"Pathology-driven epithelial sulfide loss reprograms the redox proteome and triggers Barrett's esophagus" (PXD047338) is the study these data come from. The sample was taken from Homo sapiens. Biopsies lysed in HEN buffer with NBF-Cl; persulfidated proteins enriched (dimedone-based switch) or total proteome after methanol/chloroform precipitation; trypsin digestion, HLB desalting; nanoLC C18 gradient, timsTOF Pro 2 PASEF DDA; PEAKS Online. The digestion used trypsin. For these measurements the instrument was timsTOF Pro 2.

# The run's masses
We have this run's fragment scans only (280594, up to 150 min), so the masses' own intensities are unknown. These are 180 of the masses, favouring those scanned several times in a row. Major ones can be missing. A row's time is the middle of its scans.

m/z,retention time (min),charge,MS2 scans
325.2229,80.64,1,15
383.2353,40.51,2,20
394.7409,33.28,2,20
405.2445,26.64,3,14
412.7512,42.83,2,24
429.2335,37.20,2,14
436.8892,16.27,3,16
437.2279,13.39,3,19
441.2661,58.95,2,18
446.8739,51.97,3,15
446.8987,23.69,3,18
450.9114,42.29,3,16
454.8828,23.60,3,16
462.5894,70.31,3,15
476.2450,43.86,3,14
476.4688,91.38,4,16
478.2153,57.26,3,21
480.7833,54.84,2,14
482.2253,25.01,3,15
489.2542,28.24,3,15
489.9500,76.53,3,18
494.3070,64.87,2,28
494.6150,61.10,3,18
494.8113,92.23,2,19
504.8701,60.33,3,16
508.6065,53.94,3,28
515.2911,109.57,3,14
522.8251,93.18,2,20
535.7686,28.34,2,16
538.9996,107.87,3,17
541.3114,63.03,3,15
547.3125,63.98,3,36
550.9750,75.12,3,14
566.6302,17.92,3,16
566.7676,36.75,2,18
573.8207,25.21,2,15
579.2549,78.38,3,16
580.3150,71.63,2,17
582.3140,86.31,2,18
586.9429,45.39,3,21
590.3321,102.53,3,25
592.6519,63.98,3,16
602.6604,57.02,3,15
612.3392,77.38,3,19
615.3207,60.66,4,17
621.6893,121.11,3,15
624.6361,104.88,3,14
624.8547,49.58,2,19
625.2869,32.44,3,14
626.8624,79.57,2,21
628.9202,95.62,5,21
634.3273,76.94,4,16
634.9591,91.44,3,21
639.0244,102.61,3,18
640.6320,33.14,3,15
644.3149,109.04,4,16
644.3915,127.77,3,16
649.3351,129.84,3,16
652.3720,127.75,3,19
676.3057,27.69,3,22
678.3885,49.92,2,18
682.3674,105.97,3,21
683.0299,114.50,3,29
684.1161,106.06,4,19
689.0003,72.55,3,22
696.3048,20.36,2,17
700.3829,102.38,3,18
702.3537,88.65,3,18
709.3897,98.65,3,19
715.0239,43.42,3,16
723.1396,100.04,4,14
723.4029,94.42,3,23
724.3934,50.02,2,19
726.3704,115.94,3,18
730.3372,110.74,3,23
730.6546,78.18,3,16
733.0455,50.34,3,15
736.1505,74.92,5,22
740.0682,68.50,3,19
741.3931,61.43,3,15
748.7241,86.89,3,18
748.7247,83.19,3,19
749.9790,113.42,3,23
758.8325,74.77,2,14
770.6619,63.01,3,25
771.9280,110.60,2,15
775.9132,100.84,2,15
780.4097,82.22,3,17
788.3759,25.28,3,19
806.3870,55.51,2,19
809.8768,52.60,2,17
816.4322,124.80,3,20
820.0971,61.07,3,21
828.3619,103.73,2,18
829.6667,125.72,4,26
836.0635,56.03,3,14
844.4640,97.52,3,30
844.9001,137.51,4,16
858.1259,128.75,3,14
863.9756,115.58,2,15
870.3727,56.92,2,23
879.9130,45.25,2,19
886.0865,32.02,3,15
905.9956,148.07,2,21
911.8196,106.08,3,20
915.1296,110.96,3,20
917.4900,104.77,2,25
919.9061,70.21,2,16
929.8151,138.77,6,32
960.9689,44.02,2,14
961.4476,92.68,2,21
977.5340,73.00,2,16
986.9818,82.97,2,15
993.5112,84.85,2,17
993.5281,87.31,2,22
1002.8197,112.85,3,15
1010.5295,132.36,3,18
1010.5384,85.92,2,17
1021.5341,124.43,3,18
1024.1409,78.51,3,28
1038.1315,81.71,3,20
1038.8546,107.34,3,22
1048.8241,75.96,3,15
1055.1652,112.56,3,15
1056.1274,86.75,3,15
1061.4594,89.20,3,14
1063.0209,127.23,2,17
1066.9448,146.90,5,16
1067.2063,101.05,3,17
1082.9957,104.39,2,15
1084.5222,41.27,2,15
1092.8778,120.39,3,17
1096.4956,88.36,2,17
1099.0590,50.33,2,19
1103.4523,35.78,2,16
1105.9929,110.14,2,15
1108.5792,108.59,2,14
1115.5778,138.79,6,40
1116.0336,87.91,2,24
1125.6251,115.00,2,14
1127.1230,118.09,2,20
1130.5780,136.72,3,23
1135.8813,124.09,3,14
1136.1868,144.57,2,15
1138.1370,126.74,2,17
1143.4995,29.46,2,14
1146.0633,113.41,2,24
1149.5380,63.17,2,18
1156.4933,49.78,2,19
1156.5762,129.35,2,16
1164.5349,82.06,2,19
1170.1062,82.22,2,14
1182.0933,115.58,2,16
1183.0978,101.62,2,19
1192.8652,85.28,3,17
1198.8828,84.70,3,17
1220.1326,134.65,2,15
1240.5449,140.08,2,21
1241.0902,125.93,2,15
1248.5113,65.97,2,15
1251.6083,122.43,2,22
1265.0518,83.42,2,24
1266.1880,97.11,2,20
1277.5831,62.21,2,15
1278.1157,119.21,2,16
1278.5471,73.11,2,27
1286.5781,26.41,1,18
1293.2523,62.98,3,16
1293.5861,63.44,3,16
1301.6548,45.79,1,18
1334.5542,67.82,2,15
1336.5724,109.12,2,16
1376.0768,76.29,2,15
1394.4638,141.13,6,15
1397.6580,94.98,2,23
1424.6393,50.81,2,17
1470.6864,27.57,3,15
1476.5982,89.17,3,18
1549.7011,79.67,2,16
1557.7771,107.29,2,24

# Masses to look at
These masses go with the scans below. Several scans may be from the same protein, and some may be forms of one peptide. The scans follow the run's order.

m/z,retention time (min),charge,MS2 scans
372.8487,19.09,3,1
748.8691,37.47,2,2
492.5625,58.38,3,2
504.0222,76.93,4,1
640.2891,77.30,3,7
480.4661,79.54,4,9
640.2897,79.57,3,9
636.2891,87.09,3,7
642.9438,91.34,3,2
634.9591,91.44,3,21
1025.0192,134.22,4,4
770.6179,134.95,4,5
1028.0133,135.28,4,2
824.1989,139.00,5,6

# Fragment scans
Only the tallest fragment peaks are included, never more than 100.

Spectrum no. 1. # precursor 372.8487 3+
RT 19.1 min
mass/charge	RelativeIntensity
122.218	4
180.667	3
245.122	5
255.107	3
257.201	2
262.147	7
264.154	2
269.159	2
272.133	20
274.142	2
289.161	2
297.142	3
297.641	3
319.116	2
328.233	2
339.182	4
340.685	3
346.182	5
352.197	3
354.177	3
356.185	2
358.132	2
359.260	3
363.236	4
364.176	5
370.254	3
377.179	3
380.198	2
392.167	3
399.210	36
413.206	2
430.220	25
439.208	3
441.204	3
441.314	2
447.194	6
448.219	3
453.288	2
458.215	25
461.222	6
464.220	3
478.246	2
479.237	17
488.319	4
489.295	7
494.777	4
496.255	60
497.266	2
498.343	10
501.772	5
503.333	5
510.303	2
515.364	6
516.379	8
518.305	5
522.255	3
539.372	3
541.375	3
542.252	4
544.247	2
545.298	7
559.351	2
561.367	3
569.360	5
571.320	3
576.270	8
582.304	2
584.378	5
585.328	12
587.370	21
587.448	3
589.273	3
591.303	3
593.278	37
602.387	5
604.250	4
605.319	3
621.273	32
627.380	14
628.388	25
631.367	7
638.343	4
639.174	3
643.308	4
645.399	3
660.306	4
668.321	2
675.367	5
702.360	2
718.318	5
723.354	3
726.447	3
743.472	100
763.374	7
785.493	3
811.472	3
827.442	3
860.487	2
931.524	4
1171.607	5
Top hit: RDWYPHSR
ID confidence: firm, 98%
Protein: Heat shock protein beta-1 (HSPB1, P04792)
Assigned peaks: 496.255 -> y4, 593.278 -> a4, 399.210 -> y3, 621.273 -> b4, 430.220 -> a3, 458.215 -> b3, 272.133 -> b2, 479.237 -> y4-NH3, 262.147 -> y2, 718.318 -> b5, 245.122 -> y2-NH3, 604.250 -> b4-NH3, 255.107 -> b2-NH3, 478.246 -> y4-H2O

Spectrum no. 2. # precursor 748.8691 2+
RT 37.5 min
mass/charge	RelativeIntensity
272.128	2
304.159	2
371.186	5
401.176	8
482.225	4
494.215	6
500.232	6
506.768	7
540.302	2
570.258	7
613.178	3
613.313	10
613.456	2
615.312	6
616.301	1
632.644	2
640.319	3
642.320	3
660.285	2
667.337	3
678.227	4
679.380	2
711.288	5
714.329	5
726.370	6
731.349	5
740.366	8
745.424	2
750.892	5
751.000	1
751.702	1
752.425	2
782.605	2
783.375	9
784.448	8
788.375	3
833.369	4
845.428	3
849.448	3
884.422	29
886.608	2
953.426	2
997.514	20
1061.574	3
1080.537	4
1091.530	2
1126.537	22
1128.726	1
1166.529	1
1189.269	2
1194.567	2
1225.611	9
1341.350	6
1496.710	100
Top hit: DGVVEITGK(fo)HEER
ID confidence: good, 90%
Protein: Heat shock protein beta-1 (HSPB1, P04792)
Assigned peaks: 884.422 -> y7, 1126.537 -> y9, 997.514 -> y8, 613.313 -> b6, 783.375 -> y6, 1225.611 -> y10, 740.366 -> precursor-NH3++, 570.258 -> y4, 500.232 -> b5, 371.186 -> b4, 482.225 -> b5-H2O, 304.159 -> y2, 272.128 -> b3

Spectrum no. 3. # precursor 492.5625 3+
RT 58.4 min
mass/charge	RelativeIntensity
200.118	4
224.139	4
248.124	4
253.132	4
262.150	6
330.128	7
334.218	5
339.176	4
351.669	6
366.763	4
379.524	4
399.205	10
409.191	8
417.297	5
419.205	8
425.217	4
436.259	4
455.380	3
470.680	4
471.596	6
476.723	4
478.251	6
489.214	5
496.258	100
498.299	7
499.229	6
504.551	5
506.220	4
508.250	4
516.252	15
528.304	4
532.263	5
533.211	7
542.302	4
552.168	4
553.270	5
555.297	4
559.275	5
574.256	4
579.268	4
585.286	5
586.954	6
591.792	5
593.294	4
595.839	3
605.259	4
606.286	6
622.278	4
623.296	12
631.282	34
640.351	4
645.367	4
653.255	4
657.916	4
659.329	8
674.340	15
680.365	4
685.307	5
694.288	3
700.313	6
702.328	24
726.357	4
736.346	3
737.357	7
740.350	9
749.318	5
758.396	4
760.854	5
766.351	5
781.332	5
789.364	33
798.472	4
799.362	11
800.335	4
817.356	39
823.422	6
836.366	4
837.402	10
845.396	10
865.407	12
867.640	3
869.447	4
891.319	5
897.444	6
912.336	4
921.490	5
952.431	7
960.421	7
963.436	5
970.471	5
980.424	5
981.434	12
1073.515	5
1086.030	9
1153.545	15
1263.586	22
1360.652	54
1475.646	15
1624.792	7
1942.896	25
Against scan 1, this peptide measures about 359.14 Da heavier. Recurring here: that scan's y2, y3 and y4. Moved by the same mass: scan 1's b2 to 631.282 (b5 here), b3 to 817.356 (b6 here), b4 to 980.424 (b7 here).
Top hit: DPFRDWYPHSR
ID confidence: firm, 99%
Protein: Heat shock protein beta-1 (HSPB1, P04792)
Assigned peaks: 496.258 -> y4, 1360.652 -> y10, 817.356 -> b6, 631.282 -> b5, 789.364 -> a6, 702.328 -> int. PFRDW, 1263.586 -> y9, 516.252 -> b4, 623.296 -> y9-H2O++, 799.362 -> b6-H2O, 399.205 -> y3, 845.396 -> y6, 409.191 -> b6++, 659.329 -> y5, 960.421 -> y7, 478.251 -> y4-H2O, 499.229 -> b4-NH3, 262.150 -> y2, 980.424 -> b7, 800.335 -> b6-NH3

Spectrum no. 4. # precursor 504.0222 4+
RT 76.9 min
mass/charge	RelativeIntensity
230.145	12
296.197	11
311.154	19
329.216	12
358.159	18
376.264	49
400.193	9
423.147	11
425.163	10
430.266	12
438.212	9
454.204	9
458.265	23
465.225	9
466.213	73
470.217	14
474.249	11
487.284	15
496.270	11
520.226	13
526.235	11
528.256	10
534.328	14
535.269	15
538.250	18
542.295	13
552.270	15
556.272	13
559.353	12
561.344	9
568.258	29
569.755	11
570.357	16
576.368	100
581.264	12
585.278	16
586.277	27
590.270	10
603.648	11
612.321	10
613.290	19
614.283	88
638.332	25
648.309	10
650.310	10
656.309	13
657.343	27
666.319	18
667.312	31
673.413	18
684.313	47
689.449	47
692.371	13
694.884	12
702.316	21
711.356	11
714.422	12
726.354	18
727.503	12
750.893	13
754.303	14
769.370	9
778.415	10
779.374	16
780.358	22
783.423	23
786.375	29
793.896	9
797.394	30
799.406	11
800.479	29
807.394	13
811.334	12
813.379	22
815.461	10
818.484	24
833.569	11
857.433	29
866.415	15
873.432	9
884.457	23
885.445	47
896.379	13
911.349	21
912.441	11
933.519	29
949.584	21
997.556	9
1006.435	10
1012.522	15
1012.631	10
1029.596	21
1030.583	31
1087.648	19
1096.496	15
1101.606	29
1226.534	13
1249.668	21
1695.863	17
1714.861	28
Top hit: VSLDVNHFAPDELTVKTK
ID confidence: good, 90%
Protein: Heat shock protein beta-1 (HSPB1, P04792)
Assigned peaks: 576.368 -> y5, 689.449 -> y6, 1030.583 -> y9, 800.479 -> y7-H2O, 857.433 -> y15++, 1101.606 -> y10, 933.519 -> y8, 818.484 -> y7, 884.457 -> a8, 458.265 -> y8-H2O++, 358.159 -> int. DEL, 1695.863 -> y15-H2O, 542.295 -> y10-H2O++, 230.145 -> y2-H2O, 329.216 -> int. TVK, 496.270 -> b5-H2O, 912.441 -> b8

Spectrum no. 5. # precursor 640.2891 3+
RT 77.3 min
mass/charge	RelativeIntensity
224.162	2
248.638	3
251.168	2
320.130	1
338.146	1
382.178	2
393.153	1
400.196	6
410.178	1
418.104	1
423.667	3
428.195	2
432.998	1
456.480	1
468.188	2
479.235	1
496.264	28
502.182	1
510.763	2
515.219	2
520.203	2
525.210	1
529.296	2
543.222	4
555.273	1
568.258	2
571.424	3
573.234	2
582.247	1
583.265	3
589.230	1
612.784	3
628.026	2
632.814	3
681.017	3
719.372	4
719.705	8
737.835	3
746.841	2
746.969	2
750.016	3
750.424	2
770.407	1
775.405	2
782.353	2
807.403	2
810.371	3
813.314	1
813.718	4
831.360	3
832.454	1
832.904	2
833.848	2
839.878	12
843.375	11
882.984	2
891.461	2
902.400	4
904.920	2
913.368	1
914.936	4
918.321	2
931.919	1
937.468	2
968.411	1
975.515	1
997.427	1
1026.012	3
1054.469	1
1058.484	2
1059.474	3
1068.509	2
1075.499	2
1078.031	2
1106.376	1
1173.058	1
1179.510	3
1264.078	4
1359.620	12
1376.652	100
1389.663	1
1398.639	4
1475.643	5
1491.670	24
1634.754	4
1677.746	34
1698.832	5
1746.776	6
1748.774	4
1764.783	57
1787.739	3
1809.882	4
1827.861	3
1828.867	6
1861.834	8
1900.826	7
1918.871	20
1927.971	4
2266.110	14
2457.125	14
Top hit: GPSWDPFRDW(ox)YPHSR
ID confidence: fair, 70%
Protein: Heat shock protein beta-1 (HSPB1, P04792), if the peptide is right
Assigned peaks: 1376.652 -> y10, 1764.783 -> y13, 1677.746 -> y12, 496.264 -> y4, 1491.670 -> y11, 1918.871 -> precursor, 1359.620 -> y10-NH3, 843.375 -> y6-H2O, 1861.834 -> y14, 400.196 -> a4, 1746.776 -> y13-H2O, 543.222 -> b5, 737.835 -> y11-NH3++, 248.638 -> y4++, 382.178 -> y3-NH3, 1058.484 -> b9, 428.195 -> b4, 525.210 -> b5-H2O, 410.178 -> b4-H2O, 479.235 -> y4-NH3

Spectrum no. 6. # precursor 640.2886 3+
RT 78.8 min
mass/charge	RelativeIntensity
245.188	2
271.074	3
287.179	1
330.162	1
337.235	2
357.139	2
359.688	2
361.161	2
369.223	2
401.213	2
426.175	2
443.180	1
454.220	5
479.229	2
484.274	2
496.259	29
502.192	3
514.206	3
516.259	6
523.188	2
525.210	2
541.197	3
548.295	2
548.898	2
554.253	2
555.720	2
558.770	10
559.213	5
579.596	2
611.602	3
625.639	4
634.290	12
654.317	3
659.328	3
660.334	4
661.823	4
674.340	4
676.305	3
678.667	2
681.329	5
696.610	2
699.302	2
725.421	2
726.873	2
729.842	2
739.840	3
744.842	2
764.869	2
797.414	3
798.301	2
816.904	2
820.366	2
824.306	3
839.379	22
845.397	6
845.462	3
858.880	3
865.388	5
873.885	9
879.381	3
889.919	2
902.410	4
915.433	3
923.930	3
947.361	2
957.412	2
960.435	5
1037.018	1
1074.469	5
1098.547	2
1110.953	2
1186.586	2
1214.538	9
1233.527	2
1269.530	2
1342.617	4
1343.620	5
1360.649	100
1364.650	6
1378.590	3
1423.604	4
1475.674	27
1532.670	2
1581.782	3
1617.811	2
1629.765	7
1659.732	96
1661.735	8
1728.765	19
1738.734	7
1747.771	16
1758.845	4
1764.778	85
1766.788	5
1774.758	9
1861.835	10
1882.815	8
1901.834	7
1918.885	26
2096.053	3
Relative to scan 3, this peptide measures about 443.18 Da heavier. Shared peaks include scan 3's y4, y5, y6, y7 and y10. Shifted by that mass: that scan's b5 to 1074.469 (b9 here), b7 to 1423.604 (b11 here).
Top hit: GPSW(ox)DPFRDWYPHSR
ID confidence: fair, 75%
Protein: Heat shock protein beta-1 (HSPB1, P04792), if the peptide is right
Assigned peaks: 1360.649 -> y10, 1659.732 -> y12-H2O, 1764.778 -> y13, 496.259 -> y4, 1475.674 -> y11, 839.379 -> y12++, 1747.771 -> y13-NH3, 634.290 -> precursor-H2O+++, 558.770 -> y8++, 1861.835 -> y14, 873.885 -> y13-H2O++, 516.259 -> int. DPFR, 845.397 -> y6, 559.213 -> b5, 1343.620 -> y10-NH3, 960.435 -> y7, 1074.469 -> b9, 1423.604 -> b11, 502.192 -> int. PSW(ox)D, 541.197 -> b5-H2O, 659.328 -> y5, 479.229 -> y4-NH3, 426.175 -> b4-H2O, 820.366 -> b13-H2O++, 330.162 -> y5++

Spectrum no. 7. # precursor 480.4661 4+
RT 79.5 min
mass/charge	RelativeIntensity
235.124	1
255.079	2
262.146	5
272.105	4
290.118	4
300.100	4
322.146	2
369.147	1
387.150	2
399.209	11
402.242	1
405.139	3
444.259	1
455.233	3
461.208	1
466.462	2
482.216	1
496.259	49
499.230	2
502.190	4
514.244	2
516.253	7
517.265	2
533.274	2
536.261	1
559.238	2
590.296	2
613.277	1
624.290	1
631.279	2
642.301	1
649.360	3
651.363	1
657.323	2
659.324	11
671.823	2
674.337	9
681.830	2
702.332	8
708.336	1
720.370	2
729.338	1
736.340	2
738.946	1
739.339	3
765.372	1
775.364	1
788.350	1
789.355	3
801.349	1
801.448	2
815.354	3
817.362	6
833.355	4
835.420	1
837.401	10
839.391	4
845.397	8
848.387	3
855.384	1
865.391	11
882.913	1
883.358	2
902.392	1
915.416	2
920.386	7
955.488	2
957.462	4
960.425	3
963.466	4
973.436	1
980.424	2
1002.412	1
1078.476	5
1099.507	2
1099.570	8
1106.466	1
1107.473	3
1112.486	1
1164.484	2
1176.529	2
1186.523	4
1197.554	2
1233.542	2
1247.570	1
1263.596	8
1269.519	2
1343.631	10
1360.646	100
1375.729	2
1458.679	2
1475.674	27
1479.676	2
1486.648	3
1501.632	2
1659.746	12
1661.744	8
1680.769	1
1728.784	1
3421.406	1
Against scan 3, this peptide measures about 443.17 Da heavier. Shared peaks include scan 3's y2, y3, y4, y5, y6, y7, y9 and y10.
Top hit: GPSW(ox)DPFRDWYPHSR
ID confidence: fair, 70%
Protein: Heat shock protein beta-1 (HSPB1, P04792), if the peptide is right
Assigned peaks: 1360.646 -> y10, 496.259 -> y4, 1475.674 -> y11, 1659.746 -> y12-H2O, 865.391 -> int. PFRDWY, 399.209 -> y3, 659.324 -> y5, 1343.631 -> y10-NH3, 845.397 -> y6, 1263.596 -> y9, 702.332 -> int. PFRDW, 516.253 -> int. DPFR, 262.146 -> y2, 839.391 -> y12++, 502.190 -> int. PSW(ox)D, 960.425 -> y7, 405.139 -> int. SW(ox)D, 1099.507 -> y8-NH3, 671.823 -> y10-H2O++, 729.338 -> y11-H2O++, 642.301 -> y5-NH3

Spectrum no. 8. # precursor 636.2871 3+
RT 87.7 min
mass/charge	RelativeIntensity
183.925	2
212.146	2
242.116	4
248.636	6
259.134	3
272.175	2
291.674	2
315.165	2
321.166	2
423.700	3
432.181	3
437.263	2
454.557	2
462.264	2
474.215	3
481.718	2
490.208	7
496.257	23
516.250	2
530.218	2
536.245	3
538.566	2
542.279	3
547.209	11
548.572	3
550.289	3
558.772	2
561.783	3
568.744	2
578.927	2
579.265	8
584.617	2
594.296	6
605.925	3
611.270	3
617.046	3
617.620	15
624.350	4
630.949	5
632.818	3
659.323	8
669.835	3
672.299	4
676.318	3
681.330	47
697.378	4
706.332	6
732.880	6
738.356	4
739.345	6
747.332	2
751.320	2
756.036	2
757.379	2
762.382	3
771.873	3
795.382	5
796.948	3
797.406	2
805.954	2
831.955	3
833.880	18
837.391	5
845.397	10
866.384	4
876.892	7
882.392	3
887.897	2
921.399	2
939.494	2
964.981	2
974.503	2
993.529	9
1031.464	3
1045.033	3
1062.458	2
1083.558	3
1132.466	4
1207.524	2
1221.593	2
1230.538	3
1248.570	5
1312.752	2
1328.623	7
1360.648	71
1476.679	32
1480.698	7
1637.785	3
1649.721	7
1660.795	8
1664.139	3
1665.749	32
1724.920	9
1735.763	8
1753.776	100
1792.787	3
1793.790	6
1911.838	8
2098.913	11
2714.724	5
Against scan 3, the neutral mass is about 431.17 Da heavier. The peaks in common include scan 3's y4, y5, y6 and y10. Moved by the same mass: that scan's b5 to 1062.458 (b9 here).
Top hit: GPSW(kyn)DPFRDWYPHSR
ID confidence: good, 90%
Protein: Heat shock protein beta-1 (HSPB1, P04792)
Assigned peaks: 1360.648 -> y10, 1665.749 -> y12, 496.257 -> y4, 547.209 -> b5, 845.397 -> y6, 1735.763 -> y13-NH3, 659.323 -> y5, 876.892 -> y13++, 248.636 -> y4++, 242.116 -> b3, 738.356 -> y11++, 432.181 -> b4, 1230.538 -> b10-H2O, 474.215 -> b8++, 1062.458 -> b9, 516.250 -> int. DPFR, 558.772 -> y8++, 321.166 -> y5-H2O++

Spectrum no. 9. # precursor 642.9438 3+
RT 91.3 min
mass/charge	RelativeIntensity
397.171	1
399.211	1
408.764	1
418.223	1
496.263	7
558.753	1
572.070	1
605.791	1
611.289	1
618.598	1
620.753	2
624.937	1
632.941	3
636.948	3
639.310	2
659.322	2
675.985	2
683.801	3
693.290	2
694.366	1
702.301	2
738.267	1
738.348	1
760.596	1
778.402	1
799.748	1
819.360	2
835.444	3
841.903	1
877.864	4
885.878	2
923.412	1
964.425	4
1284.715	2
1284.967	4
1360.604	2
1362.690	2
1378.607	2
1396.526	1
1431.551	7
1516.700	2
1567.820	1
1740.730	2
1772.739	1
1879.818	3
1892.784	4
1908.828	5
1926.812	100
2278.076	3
Top hit: GPSWDPFRDWYPHSR and an aluminium ion in place of three protons (+23.958 Da), position not fixed by the fragments
ID confidence: tentative, 40%
Protein: Heat shock protein beta-1 (HSPB1, P04792), if the peptide is right
Assigned peaks: 1926.812 -> precursor, 496.263 -> y4, 1431.551 -> b11, 877.864 -> y13-H2O++, 636.948 -> precursor-H2O+++, 683.801 -> y10-H2O++, 659.322 -> y5, 1772.739 -> y13, 399.211 -> y3

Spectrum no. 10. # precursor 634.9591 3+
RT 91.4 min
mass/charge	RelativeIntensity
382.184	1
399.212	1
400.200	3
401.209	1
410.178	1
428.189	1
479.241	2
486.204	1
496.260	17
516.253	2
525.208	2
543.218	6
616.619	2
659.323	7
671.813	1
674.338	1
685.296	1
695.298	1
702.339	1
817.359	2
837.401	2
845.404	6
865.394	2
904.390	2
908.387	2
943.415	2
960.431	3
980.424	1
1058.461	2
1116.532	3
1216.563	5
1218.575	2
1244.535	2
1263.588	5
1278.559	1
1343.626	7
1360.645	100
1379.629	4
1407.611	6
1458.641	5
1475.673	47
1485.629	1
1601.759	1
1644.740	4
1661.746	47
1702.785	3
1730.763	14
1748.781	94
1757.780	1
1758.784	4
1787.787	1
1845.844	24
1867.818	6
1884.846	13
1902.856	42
Compared with scan 8, this peptide measures about 3.98 Da lighter. Recurring here: that scan's y4, y5, y6 and y10. Moved by the same mass: scan 8's b4 to 428.189, b5 to 543.218, b9 to 1058.461, y12 to 1661.746.
Top hit: GPSWDPFRDWYPHSR
ID confidence: firm, 99%
Protein: Heat shock protein beta-1 (HSPB1, P04792)
Assigned peaks: 1360.645 -> y10, 1748.781 -> y13, 1661.746 -> y12, 1475.673 -> y11, 1902.856 -> precursor, 1845.844 -> y14, 496.260 -> y4, 1730.763 -> y13-H2O, 659.323 -> y5, 1343.626 -> y10-NH3, 543.218 -> b5, 845.404 -> y6, 1407.611 -> b11, 1458.641 -> y11-NH3, 1263.588 -> y9, 1644.740 -> y12-NH3, 960.431 -> y7, 1116.532 -> y8, 1058.461 -> b9, 1244.535 -> b10, 525.208 -> b5-H2O, 943.415 -> y7-NH3, 516.253 -> int. DPFR, 865.394 -> int. PFRDWY, 479.241 -> y4-NH3, 382.184 -> y3-NH3, 428.189 -> b4, 671.813 -> y10-H2O++, 399.212 -> y3, 695.298 -> b11-H2O++, 410.178 -> b4-H2O

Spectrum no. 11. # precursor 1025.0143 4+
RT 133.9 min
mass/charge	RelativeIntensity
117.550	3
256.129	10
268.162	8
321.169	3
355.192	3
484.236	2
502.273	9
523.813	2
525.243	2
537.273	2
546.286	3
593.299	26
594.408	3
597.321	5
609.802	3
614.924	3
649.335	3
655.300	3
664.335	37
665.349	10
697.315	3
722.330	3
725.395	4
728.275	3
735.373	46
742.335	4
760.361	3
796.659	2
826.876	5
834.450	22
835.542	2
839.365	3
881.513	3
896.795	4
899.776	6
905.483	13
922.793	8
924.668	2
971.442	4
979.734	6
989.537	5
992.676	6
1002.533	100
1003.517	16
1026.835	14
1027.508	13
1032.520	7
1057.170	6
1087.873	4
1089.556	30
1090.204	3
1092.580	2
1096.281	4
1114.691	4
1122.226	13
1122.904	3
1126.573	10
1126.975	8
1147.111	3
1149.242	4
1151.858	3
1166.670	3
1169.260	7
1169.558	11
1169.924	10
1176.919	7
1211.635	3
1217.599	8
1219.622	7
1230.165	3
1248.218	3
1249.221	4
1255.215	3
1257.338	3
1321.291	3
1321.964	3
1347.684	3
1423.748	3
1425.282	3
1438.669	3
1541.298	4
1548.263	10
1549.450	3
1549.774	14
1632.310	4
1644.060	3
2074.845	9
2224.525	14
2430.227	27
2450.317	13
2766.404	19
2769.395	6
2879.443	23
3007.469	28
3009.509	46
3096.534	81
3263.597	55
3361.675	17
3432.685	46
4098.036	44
Top hit: LPEEWSQWLGGSSW(kyn)PGYVRPLPPAAIESPAVAAPAYSR
ID confidence: speculative, 35%
Protein: Heat shock protein beta-1 (HSPB1, P04792), if the peptide is right
Assigned peaks: 1002.533 -> y10, 3263.597 -> b30, 735.373 -> y7, 664.335 -> y6, 1089.556 -> y11, 2430.227 -> b21, 593.299 -> y5, 2879.443 -> b26, 834.450 -> y8, 2766.404 -> b25, 2450.317 -> y24, 905.483 -> y9, 1169.558 -> b9, 1548.263 -> b28++, 256.129 -> int. SPA, 268.162 -> int. PAV, 1632.310 -> b30++, 742.335 -> b6, 609.802 -> y12++, 655.300 -> b5

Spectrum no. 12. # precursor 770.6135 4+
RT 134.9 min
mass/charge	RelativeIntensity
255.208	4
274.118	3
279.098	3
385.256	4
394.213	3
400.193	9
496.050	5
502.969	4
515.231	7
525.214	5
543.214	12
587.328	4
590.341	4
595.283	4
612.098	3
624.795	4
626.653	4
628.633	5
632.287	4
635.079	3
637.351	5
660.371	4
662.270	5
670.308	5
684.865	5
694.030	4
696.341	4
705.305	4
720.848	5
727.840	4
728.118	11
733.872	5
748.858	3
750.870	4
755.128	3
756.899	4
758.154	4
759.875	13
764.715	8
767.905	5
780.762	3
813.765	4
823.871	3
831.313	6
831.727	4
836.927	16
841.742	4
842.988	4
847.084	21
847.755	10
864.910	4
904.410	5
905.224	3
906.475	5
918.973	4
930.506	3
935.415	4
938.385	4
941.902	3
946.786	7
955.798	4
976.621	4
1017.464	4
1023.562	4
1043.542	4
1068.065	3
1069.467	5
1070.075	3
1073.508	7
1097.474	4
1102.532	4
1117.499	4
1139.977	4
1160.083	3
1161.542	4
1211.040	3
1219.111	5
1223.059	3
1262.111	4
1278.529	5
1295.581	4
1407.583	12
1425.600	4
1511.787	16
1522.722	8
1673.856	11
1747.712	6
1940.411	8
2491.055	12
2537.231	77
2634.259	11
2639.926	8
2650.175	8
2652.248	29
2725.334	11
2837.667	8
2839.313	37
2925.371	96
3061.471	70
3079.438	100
Top hit: unassigned

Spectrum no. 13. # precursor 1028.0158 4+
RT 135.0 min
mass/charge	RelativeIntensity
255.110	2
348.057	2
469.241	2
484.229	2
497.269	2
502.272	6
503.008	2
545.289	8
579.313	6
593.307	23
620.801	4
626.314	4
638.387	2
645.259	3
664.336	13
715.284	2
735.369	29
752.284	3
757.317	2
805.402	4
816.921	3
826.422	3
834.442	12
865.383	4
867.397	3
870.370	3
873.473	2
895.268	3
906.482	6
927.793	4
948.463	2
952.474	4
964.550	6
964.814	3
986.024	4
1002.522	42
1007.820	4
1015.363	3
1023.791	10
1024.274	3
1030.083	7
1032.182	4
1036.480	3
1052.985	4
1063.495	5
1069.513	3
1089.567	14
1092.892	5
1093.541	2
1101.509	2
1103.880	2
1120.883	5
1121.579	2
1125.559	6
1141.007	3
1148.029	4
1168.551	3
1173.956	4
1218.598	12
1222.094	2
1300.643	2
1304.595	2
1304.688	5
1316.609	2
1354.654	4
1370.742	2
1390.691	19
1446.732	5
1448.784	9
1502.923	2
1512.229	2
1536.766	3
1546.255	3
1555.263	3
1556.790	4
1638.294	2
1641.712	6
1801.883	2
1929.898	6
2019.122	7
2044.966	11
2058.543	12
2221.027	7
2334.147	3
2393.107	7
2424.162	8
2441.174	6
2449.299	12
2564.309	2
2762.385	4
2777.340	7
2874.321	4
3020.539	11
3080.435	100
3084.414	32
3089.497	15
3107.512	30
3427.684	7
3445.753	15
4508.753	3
Top hit: LPEEW(ox)SQWLGGSSWPGYVRPLPPAAIESPAVAAPAYSR
ID confidence: speculative, 10%
Not ruled out: LPEEWSQW(ox)LGGSSWPGYVRPLPPAAIESPAVAAPAYSR, speculative, 10%; LPEEWSQWLGGSSWP(ox)GYVRPLPPAAIESPAVAAPAYSR, speculative, 5%; LPEEWSQWLGGSSW(ox)PGYVRPLPPAAIESPAVAAPAYSR, speculative, 5%
The doubt is over which residue is modified.
Protein: Heat shock protein beta-1 (HSPB1, P04792), if the peptide is right
Assigned peaks, taking the likeliest candidate: 1002.522 -> y10, 3107.512 -> b28, 735.369 -> y7, 593.307 -> y5, 3445.753 -> b32, 3089.497 -> b28-H2O, 1089.567 -> y11, 664.336 -> y6, 1218.598 -> y12, 834.442 -> y8, 3020.539 -> b27, 545.289 -> y11++, 2424.162 -> b21-H2O, 3427.684 -> b32-H2O, 579.313 -> int. PPAAIE, 1641.712 -> b14-H2O, 1168.551 -> b9-NH3, 1638.294 -> b30++

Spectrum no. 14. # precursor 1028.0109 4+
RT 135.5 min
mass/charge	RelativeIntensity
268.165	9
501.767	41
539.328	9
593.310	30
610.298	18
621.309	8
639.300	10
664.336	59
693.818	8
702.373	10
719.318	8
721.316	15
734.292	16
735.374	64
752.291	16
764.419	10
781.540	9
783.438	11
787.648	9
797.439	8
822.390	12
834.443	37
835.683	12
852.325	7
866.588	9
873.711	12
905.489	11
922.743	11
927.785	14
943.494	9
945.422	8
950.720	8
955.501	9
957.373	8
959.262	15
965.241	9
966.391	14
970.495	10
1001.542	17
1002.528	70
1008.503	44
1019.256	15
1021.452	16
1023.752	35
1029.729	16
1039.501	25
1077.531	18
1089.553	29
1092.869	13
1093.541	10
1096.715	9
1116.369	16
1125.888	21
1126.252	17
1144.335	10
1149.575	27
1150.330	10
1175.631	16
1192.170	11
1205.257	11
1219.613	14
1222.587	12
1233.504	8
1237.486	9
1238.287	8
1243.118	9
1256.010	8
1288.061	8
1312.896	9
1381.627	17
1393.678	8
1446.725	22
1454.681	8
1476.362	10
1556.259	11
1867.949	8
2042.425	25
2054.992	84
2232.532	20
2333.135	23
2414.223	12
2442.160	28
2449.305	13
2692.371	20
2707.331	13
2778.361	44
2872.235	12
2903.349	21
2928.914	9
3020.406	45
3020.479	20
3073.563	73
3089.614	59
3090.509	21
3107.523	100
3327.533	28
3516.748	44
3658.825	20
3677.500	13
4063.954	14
Top hit: LPEEW(ox)SQWLGGSSWPGYVRPLPPAAIESPAVAAPAYSR
ID confidence: speculative, 10%
Not ruled out: LPEEWSQW(ox)LGGSSWPGYVRPLPPAAIESPAVAAPAYSR, speculative, 10%; LPEEWSQWLGGSSWP(ox)GYVRPLPPAAIESPAVAAPAYSR, speculative, 5%
The doubt is over which residue is modified.
Protein: Heat shock protein beta-1 (HSPB1, P04792), if the peptide is right
Assigned peaks, taking the likeliest candidate: 3107.523 -> b28, 1002.528 -> y10, 735.374 -> y7, 664.336 -> y6, 2778.361 -> b25, 3516.748 -> b33, 501.767 -> y10++, 834.443 -> y8, 1023.752 -> precursor-NH3++++, 593.310 -> y5, 1089.553 -> y11, 2442.160 -> b21, 3090.509 -> b28-NH3, 3020.479 -> b27, 2707.331 -> b24, 905.489 -> y9, 268.165 -> int. PAV

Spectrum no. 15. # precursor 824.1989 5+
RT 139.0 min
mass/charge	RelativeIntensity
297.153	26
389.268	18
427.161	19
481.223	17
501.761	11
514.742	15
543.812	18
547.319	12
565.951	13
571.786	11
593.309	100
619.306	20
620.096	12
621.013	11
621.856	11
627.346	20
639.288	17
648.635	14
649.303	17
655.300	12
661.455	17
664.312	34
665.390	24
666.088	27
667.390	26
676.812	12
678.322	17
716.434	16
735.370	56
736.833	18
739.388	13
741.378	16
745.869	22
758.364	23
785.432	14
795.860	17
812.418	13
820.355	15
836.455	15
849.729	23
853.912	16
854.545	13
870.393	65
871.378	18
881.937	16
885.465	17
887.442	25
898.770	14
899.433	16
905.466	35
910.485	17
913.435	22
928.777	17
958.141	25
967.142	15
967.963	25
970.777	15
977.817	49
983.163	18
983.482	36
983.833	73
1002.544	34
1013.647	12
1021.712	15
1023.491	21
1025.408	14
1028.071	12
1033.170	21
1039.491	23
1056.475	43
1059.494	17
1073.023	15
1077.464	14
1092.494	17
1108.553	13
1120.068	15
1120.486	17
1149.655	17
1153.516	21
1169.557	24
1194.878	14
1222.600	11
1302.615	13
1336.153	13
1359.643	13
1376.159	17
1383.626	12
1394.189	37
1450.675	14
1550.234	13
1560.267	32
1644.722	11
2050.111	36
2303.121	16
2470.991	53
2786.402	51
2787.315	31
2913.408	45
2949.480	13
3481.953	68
Top hit: LPEEWSQWLGGSSWPGYVRPLPPAAIESPAVAAPAYSR plus an aluminium ion in place of three protons (+23.958 Da), site not determined
ID confidence: tentative, 40%
Protein: Heat shock protein beta-1 (HSPB1, P04792), if the peptide is right
Assigned peaks: 593.309 -> y5, 870.393 -> b7, 735.370 -> y7, 1056.475 -> b8, 983.482 -> y29+++, 905.466 -> y9, 1002.544 -> y10, 297.153 -> y5++, 887.442 -> y25+++, 1169.557 -> b9, 678.322 -> y13++, 2303.121 -> y22-NH3, 655.300 -> b5, 547.319 -> int. PLPPAA, 501.761 -> y10++

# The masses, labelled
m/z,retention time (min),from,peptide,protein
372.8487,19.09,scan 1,RDWYPHSR,HSPB1
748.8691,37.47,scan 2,DGVVEITGK(fo)HEER,HSPB1
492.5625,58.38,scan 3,DPFRDWYPHSR,HSPB1
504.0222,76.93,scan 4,VSLDVNHFAPDELTVKTK,HSPB1
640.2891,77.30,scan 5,GPSWDPFRDW(ox)YPHSR (uncertain),"HSPB1, if the peptide is right"
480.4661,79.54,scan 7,GPSW(ox)DPFRDWYPHSR (uncertain),"HSPB1, if the peptide is right"
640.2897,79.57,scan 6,GPSW(ox)DPFRDWYPHSR (uncertain),"HSPB1, if the peptide is right"
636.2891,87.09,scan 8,GPSW(kyn)DPFRDWYPHSR,HSPB1
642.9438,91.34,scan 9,GPSWDPFRDWYPHSR + an aluminium ion in place of three protons (+23.958 Da) (site open) (only a guess),"HSPB1, if the peptide is right"
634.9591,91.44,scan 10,GPSWDPFRDWYPHSR,HSPB1
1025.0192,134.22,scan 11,LPEEWSQWLGGSSW(kyn)PGYVRPLPPAAIESPAVAAPAYSR (only a guess),"HSPB1, if the peptide is right"
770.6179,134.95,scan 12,not assigned,-
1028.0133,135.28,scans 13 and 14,LPEEW(ox)SQWLGGSSWPGYVRPLPPAAIESPAVAAPAYSR (only a guess),"HSPB1, if the peptide is right"
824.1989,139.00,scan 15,LPEEWSQWLGGSSWPGYVRPLPPAAIESPAVAAPAYSR with an aluminium ion in place of three protons (+23.958 Da); the site is not settled (only a guess),"HSPB1, if the peptide is right"

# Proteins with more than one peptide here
- Scans 1, 2, 3, 4, 8 and 10: 5 peptides of Heat shock protein beta-1 (HSPB1, P04792). These scans cover residues 13-27 and 97-127 of its 205 residues. Scans 5, 6, 7, 9, 11, 13, 14 and 15 may belong here too.